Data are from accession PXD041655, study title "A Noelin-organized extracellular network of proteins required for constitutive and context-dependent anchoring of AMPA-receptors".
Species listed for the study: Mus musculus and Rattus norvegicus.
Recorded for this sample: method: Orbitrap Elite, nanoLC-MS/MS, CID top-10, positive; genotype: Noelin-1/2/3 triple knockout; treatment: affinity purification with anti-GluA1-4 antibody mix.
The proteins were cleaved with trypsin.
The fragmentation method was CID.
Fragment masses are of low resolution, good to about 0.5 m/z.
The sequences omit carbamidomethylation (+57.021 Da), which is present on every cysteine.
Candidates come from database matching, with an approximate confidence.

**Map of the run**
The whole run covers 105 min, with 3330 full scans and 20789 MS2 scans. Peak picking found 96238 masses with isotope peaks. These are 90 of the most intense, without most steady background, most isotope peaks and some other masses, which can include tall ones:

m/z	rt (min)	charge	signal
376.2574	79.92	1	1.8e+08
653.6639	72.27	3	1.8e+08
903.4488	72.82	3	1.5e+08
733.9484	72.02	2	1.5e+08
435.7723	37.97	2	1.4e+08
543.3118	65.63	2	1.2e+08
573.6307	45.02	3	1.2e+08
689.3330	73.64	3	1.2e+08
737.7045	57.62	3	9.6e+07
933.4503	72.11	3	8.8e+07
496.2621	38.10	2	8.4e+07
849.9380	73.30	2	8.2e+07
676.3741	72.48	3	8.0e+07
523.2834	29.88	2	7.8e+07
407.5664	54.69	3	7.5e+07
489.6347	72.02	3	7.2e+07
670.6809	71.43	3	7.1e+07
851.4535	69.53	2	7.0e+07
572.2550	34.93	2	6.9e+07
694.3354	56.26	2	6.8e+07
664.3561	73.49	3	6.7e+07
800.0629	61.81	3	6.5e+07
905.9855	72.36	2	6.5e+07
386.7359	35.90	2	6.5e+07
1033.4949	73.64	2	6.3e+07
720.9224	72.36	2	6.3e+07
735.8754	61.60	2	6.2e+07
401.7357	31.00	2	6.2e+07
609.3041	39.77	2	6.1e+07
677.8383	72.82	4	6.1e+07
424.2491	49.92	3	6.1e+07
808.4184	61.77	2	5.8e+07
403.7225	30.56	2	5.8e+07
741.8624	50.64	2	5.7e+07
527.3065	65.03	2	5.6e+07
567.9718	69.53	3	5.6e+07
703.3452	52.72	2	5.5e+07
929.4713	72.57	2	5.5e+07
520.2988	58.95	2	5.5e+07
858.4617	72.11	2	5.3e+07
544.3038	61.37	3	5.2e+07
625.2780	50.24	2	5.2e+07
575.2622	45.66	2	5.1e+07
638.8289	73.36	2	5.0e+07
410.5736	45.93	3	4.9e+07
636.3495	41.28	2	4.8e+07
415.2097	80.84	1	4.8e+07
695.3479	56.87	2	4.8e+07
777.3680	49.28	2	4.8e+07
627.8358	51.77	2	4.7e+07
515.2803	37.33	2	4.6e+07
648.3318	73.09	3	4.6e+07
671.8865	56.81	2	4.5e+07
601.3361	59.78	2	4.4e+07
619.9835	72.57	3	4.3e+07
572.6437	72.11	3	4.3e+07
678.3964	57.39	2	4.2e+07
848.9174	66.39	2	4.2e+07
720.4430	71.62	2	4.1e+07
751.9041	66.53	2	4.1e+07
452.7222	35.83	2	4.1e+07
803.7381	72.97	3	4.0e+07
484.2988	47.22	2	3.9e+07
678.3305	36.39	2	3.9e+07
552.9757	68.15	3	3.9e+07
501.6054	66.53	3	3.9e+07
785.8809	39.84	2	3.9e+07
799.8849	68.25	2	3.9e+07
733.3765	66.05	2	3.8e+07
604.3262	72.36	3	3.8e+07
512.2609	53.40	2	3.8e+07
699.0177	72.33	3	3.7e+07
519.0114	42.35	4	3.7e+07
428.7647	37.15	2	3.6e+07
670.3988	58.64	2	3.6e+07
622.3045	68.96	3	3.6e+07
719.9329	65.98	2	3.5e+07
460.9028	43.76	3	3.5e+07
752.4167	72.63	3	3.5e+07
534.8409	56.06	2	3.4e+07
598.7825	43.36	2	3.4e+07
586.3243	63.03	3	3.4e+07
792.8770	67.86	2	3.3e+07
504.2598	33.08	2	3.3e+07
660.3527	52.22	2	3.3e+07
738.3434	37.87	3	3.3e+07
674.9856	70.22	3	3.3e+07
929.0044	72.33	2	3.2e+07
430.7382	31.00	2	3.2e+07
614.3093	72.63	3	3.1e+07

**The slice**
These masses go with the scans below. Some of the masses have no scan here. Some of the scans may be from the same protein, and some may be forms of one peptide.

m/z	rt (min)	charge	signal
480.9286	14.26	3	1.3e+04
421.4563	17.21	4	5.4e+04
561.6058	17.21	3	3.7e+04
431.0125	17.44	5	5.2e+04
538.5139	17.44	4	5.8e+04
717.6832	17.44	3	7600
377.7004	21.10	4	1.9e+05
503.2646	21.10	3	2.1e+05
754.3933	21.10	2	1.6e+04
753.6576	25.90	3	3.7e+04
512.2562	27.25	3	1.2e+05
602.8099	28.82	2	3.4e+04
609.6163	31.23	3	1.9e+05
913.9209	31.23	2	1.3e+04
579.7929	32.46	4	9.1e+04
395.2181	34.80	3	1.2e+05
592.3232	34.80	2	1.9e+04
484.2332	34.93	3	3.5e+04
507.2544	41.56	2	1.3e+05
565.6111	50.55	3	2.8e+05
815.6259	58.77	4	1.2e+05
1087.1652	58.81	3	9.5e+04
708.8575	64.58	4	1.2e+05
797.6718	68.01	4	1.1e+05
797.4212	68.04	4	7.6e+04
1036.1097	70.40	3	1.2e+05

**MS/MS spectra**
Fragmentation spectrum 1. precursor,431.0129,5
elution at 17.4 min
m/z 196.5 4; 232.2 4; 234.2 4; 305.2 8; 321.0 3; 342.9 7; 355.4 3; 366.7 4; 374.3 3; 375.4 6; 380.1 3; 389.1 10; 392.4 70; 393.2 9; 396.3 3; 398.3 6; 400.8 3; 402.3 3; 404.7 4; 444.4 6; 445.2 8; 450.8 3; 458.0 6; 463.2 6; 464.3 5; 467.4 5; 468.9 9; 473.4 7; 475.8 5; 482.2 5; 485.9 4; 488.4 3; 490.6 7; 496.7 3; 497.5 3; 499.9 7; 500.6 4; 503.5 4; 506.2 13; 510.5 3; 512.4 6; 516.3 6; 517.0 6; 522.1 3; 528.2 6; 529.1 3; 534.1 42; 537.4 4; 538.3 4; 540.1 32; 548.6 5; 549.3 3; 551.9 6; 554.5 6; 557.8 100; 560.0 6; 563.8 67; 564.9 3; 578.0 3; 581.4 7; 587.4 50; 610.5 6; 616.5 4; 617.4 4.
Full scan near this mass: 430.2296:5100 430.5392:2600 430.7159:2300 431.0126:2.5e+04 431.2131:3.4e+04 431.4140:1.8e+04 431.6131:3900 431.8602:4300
Ion assignments: 234.2 [y2]; 305.2 [y3]; 392.4 [y4]; 393.2 [y4 13C]; 445.2 [y5-H2O]; 463.2 [y5]; 506.2 [b15³⁺]; 534.1 [y6]; 563.8 [y12²⁺ or b17³⁺]; 587.4 [b18³⁺]
Possible sequences:
* SSHGSSKPQEAPHSVTAASASK (almost certain)

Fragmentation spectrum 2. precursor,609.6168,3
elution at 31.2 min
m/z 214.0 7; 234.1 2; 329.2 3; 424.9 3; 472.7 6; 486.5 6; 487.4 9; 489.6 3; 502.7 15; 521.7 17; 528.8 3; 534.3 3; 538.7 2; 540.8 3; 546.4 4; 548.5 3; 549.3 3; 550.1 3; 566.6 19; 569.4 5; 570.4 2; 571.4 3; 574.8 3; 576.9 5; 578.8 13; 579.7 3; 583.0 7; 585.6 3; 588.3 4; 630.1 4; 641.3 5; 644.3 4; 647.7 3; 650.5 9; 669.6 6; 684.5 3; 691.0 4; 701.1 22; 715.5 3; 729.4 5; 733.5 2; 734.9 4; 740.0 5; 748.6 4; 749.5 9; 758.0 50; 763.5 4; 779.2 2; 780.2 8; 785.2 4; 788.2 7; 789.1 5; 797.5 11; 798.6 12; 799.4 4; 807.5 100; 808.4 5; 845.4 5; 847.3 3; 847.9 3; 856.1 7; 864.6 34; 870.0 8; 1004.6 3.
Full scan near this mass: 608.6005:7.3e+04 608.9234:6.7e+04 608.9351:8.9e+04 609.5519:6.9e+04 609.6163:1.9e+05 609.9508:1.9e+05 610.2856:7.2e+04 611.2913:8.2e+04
Ion assignments: 234.1 [y2]; 521.7 [y9²⁺]; 650.5 [y11²⁺]; 701.1 [y12²⁺]; 740.0 [b13²⁺]; 758.0 [y13²⁺]; 797.5 [b14²⁺]; 798.6 [y14-H2O²⁺]; 807.5 [y14²⁺]; 864.6 [y15²⁺]
Possible sequences:
* VNVNTEETFSDNKDSK (almost certain)

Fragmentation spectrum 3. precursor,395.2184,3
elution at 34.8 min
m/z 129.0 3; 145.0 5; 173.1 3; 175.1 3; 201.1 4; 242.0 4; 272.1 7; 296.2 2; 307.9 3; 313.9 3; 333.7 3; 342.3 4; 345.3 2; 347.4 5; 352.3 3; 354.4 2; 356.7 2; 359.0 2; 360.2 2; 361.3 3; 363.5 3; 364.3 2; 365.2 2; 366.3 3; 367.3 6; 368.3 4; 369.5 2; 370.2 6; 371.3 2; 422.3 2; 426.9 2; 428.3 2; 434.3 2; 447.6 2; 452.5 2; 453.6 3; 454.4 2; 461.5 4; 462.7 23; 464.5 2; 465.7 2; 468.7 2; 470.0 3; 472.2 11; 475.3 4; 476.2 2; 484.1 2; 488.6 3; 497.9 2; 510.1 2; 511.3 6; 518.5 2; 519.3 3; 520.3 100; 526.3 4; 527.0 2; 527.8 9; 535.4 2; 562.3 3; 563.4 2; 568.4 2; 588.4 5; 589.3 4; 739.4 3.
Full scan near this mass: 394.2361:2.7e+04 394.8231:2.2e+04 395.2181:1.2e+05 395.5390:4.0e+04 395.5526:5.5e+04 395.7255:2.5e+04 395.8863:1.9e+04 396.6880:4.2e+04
Ion assignments: 145.0 [b2]; 175.1 [y1]; 272.1 [y2]; 462.7 [y9²⁺]; 472.2 [y4]; 520.3 [y10²⁺]; 739.4 [y7]
Possible sequences:
* GSDGKPGLSLPR (almost certain)

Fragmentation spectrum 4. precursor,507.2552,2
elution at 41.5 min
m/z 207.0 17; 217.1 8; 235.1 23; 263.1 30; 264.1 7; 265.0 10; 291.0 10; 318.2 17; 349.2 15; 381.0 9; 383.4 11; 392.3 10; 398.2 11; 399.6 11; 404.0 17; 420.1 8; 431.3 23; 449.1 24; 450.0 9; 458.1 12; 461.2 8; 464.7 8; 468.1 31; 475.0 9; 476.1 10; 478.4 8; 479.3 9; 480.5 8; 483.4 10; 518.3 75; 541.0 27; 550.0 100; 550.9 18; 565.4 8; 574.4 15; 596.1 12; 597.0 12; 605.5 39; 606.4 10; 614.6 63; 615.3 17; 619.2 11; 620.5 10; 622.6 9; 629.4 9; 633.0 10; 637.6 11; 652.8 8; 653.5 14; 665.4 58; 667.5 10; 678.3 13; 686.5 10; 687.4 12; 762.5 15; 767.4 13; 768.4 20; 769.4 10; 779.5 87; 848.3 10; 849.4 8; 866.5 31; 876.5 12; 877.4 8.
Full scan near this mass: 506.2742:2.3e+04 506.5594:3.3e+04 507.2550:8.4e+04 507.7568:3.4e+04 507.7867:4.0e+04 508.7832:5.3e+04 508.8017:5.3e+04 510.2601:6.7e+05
Ion assignments: 207.0 [a2]; 217.1 [b2-H2O]; 235.1 [b2]; 318.2 [y3]; 349.2 [b3]; 431.3 [y4]; 478.4 [b4-H2O]; 518.3 [y5]; 565.4 [b5-H2O]; 665.4 [y6]; 678.3 [b6-H2O]; 762.5 [y7-NH3]; 779.5 [y7]; 866.5 [y8]
Possible sequences:
* FSNFSINGK (almost certain)

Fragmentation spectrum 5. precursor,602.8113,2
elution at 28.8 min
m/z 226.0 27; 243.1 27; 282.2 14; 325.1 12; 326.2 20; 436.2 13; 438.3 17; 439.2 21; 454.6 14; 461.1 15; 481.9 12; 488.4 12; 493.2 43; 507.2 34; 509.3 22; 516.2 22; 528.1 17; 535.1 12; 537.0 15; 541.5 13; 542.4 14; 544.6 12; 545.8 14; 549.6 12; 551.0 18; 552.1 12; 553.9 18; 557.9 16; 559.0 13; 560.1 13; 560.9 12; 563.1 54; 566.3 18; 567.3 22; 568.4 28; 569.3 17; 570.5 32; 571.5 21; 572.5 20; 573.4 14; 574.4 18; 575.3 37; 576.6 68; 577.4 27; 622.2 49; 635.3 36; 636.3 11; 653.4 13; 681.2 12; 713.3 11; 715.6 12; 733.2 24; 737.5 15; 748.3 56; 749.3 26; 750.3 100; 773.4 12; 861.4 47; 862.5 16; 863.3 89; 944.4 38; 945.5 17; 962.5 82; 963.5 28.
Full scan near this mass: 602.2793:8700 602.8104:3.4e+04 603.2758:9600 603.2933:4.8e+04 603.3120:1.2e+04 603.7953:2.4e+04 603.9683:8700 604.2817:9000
Ion assignments: 226.0 [b2-NH3]; 243.1 [b2]; 439.2 [b4-H2O]; 481.9 [y9²⁺]; 507.2 [y5]; 545.8 [y10²⁺]; 635.3 [y6]; 636.3 [y6 13C]; 748.3 [y7]; 749.3 [y7 13C]; 861.4 [y8]; 862.5 [y8 13C]; 962.5 [y9]; 963.5 [y9 13C]
Possible sequences:
* NQTLLQSSEGK (almost certain)

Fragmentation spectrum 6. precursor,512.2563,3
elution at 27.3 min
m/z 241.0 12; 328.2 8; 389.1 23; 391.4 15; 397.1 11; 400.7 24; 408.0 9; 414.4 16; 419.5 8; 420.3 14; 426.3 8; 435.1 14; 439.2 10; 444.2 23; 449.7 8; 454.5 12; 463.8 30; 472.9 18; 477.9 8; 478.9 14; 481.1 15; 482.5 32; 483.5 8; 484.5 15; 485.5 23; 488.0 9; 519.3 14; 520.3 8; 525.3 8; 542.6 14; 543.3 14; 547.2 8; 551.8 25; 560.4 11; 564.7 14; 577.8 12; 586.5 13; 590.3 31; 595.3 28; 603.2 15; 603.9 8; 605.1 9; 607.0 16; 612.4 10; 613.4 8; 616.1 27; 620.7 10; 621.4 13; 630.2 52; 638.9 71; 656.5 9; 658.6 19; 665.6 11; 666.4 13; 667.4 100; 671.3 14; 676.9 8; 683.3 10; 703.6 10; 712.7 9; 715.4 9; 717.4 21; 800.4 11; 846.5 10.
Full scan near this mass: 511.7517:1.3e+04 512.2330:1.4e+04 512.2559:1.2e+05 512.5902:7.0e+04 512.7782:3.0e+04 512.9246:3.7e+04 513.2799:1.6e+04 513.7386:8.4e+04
Ion assignments: 241.0 [b2-H2O]; 328.2 [b3-H2O]; 389.1 [y3]; 488.0 [y8²⁺]; 551.8 [y9²⁺]; 595.3 [y10²⁺]; 630.2 [y5 or b11²⁺]; 638.9 [y11²⁺]; 703.6 [y12²⁺]; 717.4 [y6]; 846.5 [y7]
Possible sequences:
* EESSKQESQLLEK (almost certain)

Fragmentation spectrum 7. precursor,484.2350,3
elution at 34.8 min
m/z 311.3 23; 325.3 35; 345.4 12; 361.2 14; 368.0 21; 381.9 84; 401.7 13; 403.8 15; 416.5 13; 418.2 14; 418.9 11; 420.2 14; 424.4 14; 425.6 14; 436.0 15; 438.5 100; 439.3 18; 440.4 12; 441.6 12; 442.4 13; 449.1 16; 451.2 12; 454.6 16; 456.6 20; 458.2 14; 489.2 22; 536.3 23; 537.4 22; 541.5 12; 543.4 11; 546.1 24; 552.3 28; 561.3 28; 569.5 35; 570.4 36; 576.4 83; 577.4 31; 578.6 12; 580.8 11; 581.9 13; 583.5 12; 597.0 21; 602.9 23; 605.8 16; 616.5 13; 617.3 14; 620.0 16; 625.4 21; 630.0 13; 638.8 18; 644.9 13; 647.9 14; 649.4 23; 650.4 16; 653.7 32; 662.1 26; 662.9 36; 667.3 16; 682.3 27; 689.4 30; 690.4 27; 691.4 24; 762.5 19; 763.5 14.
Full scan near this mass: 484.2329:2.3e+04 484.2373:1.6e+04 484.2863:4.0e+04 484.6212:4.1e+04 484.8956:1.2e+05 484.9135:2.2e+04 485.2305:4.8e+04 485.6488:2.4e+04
Ion assignments: 345.4 [y7²⁺]; 381.9 [b6²⁺]; 438.5 [y9²⁺ or b7²⁺]; 576.4 [y6 or b4]; 638.8 [b12²⁺]; 689.4 [y7]
Possible sequences:
* MHCFSVLTTAAGR (about even)

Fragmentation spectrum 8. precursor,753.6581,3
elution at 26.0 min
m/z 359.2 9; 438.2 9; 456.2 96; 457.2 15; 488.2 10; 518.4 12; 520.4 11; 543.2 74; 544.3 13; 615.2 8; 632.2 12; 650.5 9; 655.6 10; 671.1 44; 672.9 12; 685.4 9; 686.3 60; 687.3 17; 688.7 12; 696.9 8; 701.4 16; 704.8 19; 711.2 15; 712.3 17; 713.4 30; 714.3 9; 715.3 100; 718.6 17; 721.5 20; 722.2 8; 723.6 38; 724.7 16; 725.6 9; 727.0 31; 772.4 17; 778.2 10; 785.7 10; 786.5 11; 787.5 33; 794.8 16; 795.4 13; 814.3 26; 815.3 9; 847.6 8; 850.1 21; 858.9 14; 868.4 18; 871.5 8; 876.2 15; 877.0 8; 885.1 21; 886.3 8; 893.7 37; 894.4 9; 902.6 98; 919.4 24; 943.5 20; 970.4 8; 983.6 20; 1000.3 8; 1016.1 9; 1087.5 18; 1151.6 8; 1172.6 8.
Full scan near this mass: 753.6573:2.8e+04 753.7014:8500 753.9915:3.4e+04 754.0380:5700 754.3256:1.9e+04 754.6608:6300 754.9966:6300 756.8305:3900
Ion assignments: 359.2 [y3]; 438.2 [y4-H2O]; 456.2 [y4]; 457.2 [y4 13C]; 543.2 [y5]; 615.2 [b6-NH3]; 632.2 [b6]; 671.1 [y6]; 772.4 [y7]; 785.7 [b15-H2O²⁺]; 794.8 [b15²⁺]; 814.3 [y15²⁺]; 858.9 [b16²⁺]; 868.4 [y8-H2O]; 871.5 [y16²⁺]; 902.6 [b17²⁺]; 1087.5 [b10]; 1172.6 [y11]
Possible sequences:
* FQGNANDPDQN[Deamidated]GNNTQSPPSR (highly likely)

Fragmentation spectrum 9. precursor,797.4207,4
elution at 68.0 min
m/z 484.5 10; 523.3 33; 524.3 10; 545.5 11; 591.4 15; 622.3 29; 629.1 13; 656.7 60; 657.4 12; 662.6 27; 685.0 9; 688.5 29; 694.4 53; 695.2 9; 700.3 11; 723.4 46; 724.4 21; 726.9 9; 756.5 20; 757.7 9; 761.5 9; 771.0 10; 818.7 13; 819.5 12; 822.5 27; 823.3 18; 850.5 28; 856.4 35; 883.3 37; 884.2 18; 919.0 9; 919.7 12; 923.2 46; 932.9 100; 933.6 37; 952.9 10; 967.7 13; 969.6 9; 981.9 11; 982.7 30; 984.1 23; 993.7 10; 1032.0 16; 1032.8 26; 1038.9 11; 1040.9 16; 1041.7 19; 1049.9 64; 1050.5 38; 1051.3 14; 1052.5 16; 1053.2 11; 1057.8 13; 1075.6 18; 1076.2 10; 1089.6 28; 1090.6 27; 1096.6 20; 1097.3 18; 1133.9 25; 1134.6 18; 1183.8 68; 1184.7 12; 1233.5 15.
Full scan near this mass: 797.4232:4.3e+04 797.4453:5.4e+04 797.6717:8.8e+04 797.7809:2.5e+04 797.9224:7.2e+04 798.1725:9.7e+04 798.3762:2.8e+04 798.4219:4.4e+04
Ion assignments: 523.3 [y4]; 524.3 [y4 13C]; 622.3 [y5]; 723.4 [y6]; 724.4 [y6 13C]; 822.5 [y7]; 823.3 [y7 13C]; 932.9 [y17²⁺]; 1049.9 [b20²⁺]; 1089.6 [y10]
Possible sequences:
* FPSNSPVTHVAANTLPHLTIPAVVTVTCSR (highly likely)

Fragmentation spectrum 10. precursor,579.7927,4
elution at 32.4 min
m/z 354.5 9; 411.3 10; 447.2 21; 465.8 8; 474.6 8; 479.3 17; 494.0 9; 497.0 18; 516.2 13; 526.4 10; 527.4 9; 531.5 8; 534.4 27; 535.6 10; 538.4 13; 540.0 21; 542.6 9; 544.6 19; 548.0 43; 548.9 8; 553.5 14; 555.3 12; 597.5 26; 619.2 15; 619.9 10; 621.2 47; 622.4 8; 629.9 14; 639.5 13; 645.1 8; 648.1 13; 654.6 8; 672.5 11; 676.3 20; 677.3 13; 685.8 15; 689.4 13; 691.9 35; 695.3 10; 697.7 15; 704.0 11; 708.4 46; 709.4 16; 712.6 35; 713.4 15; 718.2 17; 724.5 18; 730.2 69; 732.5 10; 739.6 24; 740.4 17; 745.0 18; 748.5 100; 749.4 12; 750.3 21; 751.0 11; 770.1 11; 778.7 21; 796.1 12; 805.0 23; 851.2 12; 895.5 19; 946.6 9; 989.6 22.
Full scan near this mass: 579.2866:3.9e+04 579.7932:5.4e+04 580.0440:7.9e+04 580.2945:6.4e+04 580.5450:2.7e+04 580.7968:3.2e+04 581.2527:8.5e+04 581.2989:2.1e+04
Ion assignments: 447.2 [y4]; 534.4 [y5]; 619.2 [y12²⁺]; 621.2 [y6]; 676.3 [y13²⁺]; 708.4 [y7]; 709.4 [y7 13C]; 712.6 [b13²⁺]; 730.2 [y21³⁺]; 745.0 [y14²⁺]; 748.5 [b14²⁺]; 805.0 [b15²⁺]; 895.5 [y17²⁺]; 989.6 [y19²⁺]
Possible sequences:
* KPLSTPGFHNSEEAISSSGSKR (almost certain)

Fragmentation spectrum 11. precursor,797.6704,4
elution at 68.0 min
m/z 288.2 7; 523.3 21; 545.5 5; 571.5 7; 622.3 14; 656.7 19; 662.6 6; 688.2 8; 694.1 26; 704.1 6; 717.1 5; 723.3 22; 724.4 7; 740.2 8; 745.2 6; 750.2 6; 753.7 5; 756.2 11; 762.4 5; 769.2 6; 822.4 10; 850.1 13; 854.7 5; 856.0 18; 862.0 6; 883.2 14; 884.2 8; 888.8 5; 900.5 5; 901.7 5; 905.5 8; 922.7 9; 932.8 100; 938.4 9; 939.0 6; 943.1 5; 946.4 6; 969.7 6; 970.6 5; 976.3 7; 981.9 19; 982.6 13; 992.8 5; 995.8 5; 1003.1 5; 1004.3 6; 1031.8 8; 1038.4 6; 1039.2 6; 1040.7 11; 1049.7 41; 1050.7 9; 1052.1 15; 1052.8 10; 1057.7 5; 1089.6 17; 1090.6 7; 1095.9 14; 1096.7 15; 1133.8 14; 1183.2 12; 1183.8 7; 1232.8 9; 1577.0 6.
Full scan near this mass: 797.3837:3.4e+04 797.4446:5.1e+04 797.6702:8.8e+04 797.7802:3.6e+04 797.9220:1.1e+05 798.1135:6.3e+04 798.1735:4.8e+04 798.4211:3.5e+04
Ion assignments: 523.3 [y4]; 622.3 [y5]; 723.3 [y6]; 724.4 [y6 13C]; 756.2 [b22³⁺]; 822.4 [y7]; 856.0 [b25³⁺]; 922.7 [b27³⁺]; 932.8 [y17²⁺]; 1040.7 [b20-H2O²⁺]; 1049.7 [b20²⁺]; 1052.1 [y20-H2O²⁺]; 1089.6 [y10]; 1090.6 [y10 13C]; 1133.8 [b22²⁺]; 1183.2 [b23²⁺]; 1232.8 [b24²⁺]
Possible sequences:
* FPSNSPVTHVAANTLPHLTIPAVVTVTCSR picked at isotope +1 (more likely than not)
* FPSNSPVTHVAAN[Deamidated]TLPHLTIPAVVTVTCSR (less likely)
* FPSN[Deamidated]SPVTHVAANTLPHLTIPAVVTVTCSR (less likely)

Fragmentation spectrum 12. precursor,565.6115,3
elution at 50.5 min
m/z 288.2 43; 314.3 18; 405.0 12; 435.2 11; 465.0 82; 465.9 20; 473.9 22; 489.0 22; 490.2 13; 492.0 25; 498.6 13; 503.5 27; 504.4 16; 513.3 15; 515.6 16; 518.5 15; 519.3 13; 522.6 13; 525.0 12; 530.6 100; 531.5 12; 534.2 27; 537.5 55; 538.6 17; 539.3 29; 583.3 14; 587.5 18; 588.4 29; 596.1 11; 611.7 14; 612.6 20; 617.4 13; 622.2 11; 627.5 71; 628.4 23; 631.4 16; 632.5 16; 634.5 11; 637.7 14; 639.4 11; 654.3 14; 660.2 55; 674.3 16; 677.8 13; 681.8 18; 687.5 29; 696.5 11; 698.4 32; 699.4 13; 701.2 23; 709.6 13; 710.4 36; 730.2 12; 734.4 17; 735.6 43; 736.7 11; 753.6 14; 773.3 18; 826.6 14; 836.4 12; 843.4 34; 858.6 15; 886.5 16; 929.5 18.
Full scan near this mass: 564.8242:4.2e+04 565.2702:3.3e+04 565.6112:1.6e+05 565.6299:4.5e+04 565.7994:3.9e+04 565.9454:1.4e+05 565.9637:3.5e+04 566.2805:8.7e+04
Ion assignments: 288.2 [y2]; 530.6 [y4]; 531.5 [y4 13C]; 534.2 [b10²⁺]; 588.4 [y10²⁺ or a6]; 627.5 [y5]; 628.4 [y5 13C]; 698.4 [y6]; 699.4 [y6 13C]; 836.4 [b8]
Possible sequences:
* TVCGTPGYCAPEILR picked at isotope +1 (highly likely)

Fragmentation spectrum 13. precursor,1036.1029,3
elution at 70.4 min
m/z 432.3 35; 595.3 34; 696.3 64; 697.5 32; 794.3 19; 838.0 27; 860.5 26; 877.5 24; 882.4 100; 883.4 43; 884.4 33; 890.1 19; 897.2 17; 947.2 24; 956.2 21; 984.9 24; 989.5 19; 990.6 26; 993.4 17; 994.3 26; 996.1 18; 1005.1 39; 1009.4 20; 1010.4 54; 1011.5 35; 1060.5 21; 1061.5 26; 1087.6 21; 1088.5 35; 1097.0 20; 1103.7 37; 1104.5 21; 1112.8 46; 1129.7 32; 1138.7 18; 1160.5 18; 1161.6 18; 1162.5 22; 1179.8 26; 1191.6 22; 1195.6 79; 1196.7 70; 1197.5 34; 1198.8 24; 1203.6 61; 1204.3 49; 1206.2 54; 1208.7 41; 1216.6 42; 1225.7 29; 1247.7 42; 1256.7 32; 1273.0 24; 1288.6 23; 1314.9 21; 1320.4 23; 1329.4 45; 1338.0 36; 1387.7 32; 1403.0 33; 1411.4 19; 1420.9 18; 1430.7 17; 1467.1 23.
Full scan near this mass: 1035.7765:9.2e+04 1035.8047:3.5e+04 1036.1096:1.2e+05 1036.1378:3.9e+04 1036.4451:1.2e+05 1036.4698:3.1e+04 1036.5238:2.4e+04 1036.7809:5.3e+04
Ion assignments: 432.3 [y3]; 595.3 [y4]; 696.3 [y5]; 697.5 [y5 13C]; 882.4 [y6]; 883.4 [y6 13C]; 984.9 [b16²⁺]; 989.5 [b7]; 1010.4 [y7 or y16²⁺]; 1060.5 [a8]; 1088.5 [b8]; 1112.8 [b18²⁺]; 1138.7 [y8]; 1195.6 [y9]; 1196.7 [y9 13C]; 1203.6 [b9]; 1206.2 [b19²⁺]; 1247.7 [b20-H2O²⁺]; 1256.7 [b20²⁺]; 1338.0 [b21²⁺]; 1403.0 [b22²⁺]; 1467.1 [b23²⁺]
Possible sequences:
* ETWDDRWVN[Deamidated]DVEDSYGQQWTYEQR (about even)
* ETWDDR[Deamidated]WVNDVEDSYGQQWTYEQR (less likely)

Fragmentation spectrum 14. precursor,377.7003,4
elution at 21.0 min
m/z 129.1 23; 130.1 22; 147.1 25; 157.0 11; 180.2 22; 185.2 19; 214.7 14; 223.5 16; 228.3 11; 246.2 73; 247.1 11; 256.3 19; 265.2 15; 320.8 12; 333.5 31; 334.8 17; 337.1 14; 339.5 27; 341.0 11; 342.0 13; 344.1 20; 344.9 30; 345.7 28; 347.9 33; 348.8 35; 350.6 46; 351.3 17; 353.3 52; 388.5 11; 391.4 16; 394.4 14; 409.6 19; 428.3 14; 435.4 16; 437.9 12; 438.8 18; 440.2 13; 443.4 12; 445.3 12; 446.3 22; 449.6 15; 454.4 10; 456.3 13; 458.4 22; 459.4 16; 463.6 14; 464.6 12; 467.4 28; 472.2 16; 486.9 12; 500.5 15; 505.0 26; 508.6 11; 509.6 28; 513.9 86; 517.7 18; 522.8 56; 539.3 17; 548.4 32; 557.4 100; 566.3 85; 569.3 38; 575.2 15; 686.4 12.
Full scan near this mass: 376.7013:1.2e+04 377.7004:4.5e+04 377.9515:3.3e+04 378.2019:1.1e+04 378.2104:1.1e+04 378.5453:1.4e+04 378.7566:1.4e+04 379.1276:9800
Ion assignments: 147.1 [y1]; 246.2 [y2]; 446.3 [y4]; 467.4 [y8²⁺]; 517.7 [y9²⁺]; 522.8 [b9-H2O²⁺]; 566.3 [b10-H2O²⁺]; 575.2 [b5 or b10²⁺]
Possible sequences:
* EKSETEKETSLVK (almost certain)

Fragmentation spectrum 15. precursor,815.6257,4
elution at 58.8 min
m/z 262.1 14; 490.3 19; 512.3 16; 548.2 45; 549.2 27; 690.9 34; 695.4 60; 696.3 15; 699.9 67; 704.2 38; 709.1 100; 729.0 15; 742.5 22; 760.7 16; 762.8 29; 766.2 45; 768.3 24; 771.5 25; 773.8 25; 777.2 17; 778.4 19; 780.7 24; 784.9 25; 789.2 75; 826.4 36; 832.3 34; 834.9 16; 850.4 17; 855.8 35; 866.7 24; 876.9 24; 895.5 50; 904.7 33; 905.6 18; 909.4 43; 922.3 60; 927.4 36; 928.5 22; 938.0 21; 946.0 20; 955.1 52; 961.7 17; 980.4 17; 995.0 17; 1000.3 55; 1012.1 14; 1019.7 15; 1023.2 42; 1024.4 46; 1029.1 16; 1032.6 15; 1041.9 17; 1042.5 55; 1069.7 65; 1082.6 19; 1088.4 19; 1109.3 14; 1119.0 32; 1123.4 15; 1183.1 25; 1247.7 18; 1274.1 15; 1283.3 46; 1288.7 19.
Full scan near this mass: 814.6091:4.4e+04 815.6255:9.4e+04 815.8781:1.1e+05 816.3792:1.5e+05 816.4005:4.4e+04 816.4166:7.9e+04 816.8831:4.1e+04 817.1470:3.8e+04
Ion assignments: 262.1 [y2]; 512.3 [y9²⁺]; 548.2 [y5]; 695.4 [y6]; 696.3 [y6 13C]; 766.2 [y7]; 826.4 [b16²⁺]; 876.9 [b17²⁺]; 895.5 [y8]; 904.7 [y18²⁺]; 946.0 [b19-H2O²⁺]; 955.1 [b19²⁺]; 1012.1 [b21²⁺]; 1023.2 [y9]; 1069.7 [b22²⁺]; 1119.0 [b23²⁺]; 1183.1 [b24²⁺]; 1247.7 [b25²⁺]; 1274.1 [b26-H2O²⁺]; 1283.3 [b26²⁺]
Possible sequences:
* SASACPTPTHTPQDSLTGVGGDVQEAFAQSSR (highly likely)

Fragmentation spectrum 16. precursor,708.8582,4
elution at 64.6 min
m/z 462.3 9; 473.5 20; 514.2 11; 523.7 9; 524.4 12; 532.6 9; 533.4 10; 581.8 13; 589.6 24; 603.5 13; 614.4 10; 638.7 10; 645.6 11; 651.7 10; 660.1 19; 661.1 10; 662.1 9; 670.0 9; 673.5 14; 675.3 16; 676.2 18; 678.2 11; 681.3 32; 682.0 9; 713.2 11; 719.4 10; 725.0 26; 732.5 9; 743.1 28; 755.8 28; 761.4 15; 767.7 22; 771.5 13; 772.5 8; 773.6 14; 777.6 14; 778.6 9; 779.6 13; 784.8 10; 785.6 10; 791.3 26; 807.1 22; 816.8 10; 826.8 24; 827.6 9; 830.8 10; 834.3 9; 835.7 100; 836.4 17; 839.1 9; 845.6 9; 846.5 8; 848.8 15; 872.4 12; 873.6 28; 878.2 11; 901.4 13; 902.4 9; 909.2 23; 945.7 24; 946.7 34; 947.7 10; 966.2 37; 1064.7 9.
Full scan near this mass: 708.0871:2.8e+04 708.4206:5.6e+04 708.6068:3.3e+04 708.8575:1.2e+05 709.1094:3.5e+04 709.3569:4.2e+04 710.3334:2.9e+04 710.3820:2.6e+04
Ion assignments: 514.2 [b5-H2O]; 603.5 [y5]; 681.3 [y18-H2O³⁺]; 725.0 [b13²⁺ or y19³⁺]; 732.5 [y6]; 743.1 [y13²⁺]; 807.1 [y14²⁺]; 816.8 [b15²⁺]; 835.7 [y15²⁺]; 845.6 [y7]; 901.4 [b8]; 902.4 [b8 13C]; 909.2 [y16²⁺]; 966.2 [y17²⁺]
Possible sequences:
* EAMEAQIQNFGQTPSQLLIEPHPPR picked at isotope +1 (almost certain)

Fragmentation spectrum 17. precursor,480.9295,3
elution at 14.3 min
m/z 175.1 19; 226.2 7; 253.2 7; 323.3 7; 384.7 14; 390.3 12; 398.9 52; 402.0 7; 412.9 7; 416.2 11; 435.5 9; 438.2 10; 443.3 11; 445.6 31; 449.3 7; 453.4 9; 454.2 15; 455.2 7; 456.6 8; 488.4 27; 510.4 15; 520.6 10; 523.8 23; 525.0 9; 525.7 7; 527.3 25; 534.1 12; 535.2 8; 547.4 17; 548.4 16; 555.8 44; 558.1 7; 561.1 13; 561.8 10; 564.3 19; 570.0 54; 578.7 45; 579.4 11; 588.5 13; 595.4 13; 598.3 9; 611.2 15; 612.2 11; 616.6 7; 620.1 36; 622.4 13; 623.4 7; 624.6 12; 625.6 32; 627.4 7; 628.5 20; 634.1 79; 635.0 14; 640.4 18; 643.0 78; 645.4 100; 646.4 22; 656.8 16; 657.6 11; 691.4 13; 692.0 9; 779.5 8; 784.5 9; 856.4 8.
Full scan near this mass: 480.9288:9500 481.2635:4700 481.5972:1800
Ion assignments: 175.1 [y1]; 323.3 [y6²⁺]; 398.9 [b6²⁺]; 443.3 [y4-H2O]; 527.3 [b4]; 548.4 [y5]; 570.0 [b10²⁺]; 578.7 [y10²⁺]; 622.4 [b5-H2O]; 627.4 [y6-H2O]; 634.1 [b11²⁺]; 640.4 [b5]; 643.0 [y11²⁺]; 645.4 [y6]; 646.4 [y6 13C]; 779.5 [b6-NH3]; 784.5 [y7-NH3]
Possible sequences:
* RQNQLRPSSAQR (almost certain)

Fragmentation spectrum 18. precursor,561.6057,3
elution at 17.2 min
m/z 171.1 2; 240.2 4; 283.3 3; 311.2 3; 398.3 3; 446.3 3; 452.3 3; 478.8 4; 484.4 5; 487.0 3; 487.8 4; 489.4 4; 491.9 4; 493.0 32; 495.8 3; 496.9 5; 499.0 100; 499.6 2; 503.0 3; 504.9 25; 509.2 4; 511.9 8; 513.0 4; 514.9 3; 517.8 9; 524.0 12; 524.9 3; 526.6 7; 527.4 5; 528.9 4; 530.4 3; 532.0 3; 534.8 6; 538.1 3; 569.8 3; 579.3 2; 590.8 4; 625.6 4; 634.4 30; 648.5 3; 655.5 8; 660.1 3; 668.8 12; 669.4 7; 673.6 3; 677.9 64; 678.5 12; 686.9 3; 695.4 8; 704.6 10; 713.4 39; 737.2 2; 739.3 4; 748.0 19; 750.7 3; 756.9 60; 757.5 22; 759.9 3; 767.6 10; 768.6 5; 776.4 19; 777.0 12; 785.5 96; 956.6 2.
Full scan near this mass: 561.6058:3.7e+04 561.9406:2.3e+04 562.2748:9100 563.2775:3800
Ion assignments: 171.1 [b2]; 240.2 [b3-H2O]; 311.2 [b4-H2O]; 478.8 [y8²⁺]; 504.9 [y14³⁺]; 514.9 [b11²⁺]; 524.0 [y15³⁺]; 590.8 [y10²⁺]; 634.4 [y11²⁺ or b13-H2O²⁺]; 655.5 [y5]; 668.8 [y12-H2O²⁺]; 677.9 [y12²⁺]; 704.6 [y13-H2O²⁺]; 713.4 [y13²⁺]; 748.0 [y14-H2O²⁺]; 756.9 [y14²⁺]; 776.4 [y15-H2O²⁺]; 785.5 [y15²⁺]; 956.6 [y8]
Possible sequences:
* LGSASSSHTSIQENHK (almost certain)

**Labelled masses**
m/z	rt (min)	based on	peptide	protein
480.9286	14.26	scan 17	RQNQLRPSSAQR	Apc
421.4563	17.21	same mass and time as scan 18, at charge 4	LGSASSSHTSIQENHK	Camk4
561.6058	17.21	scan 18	LGSASSSHTSIQENHK	Camk4
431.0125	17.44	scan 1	SSHGSSKPQEAPHSVTAASASK	Nbea
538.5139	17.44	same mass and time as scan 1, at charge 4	SSHGSSKPQEAPHSVTAASASK	Nbea
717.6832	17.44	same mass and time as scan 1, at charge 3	SSHGSSKPQEAPHSVTAASASK	Nbea
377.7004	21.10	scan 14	EKSETEKETSLVK	Cep170
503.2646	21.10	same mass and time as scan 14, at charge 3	EKSETEKETSLVK	Cep170
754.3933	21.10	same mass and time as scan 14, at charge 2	EKSETEKETSLVK	Cep170
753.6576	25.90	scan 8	FQGNANDPDQN[Deamidated]GNNTQSPPSR	Cttnbp2
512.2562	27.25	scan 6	EESSKQESQLLEK	Cep170
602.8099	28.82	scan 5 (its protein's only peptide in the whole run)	NQTLLQSSEGK	Sacs (rests on one peptide)
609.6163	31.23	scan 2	VNVNTEETFSDNKDSK	Apc
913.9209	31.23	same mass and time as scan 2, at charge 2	VNVNTEETFSDNKDSK	Apc
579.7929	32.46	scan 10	KPLSTPGFHNSEEAISSSGSKR	Cep170
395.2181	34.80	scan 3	GSDGKPGLSLPR	Cttnbp2
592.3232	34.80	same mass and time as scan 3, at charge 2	GSDGKPGLSLPR	Cttnbp2
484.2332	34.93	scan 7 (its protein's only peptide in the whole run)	MHCFSVLTTAAGR (only a guess)	Rtkn2, if the peptide is right (rests on one peptide)
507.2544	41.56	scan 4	FSNFSINGK	Nbea
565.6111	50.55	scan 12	TVCGTPGYCAPEILR picked at isotope +1	Camk4
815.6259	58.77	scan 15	SASACPTPTHTPQDSLTGVGGDVQEAFAQSSR	Dtna
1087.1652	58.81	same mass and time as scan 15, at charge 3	SASACPTPTHTPQDSLTGVGGDVQEAFAQSSR	Dtna
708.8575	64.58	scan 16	EAMEAQIQNFGQTPSQLLIEPHPPR picked at isotope +1	Nbea
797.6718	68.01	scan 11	FPSNSPVTHVAANTLPHLTIPAVVTVTCSR picked at isotope +1 (modification uncertain)	Nbea
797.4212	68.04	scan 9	FPSNSPVTHVAANTLPHLTIPAVVTVTCSR	Nbea
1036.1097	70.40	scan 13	ETWDDRWVN[Deamidated]DVEDSYGQQWTYEQR (site uncertain)	Atp1a1

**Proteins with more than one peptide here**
- Scans 1, 4, 9, 11 and 16: 4 peptides of Neurobeachin (Nbea, Q9EPN1). These scans cover residues 1487-1508, 2529-2553, 2583-2612 and 2836-2844 of its 2936 residues.
- Scans 2 and 17: 2 peptides of Adenomatous polyposis coli protein (Apc, Q61315). These scans cover residues 1226-1237 and 1795-1810 of its 2845 residues.
- Scans 3 and 8: 2 peptides of Cortactin-binding protein 2 (Cttnbp2, B9EJA2). These scans cover residues 271-282 and 449-469 of its 1648 residues.
- Scans 6, 10 and 14: 3 peptides of Centrosomal protein of 170 kDa (Cep170, Q6A065). These scans cover residues 558-579, 722-734 and 770-782 of its 1588 residues.
- Scans 12 and 18: 2 peptides of Calcium/calmodulin-dependent protein kinase type IV (Camk4, P08414). These scans cover residues 196-210 and 335-350 of its 469 residues.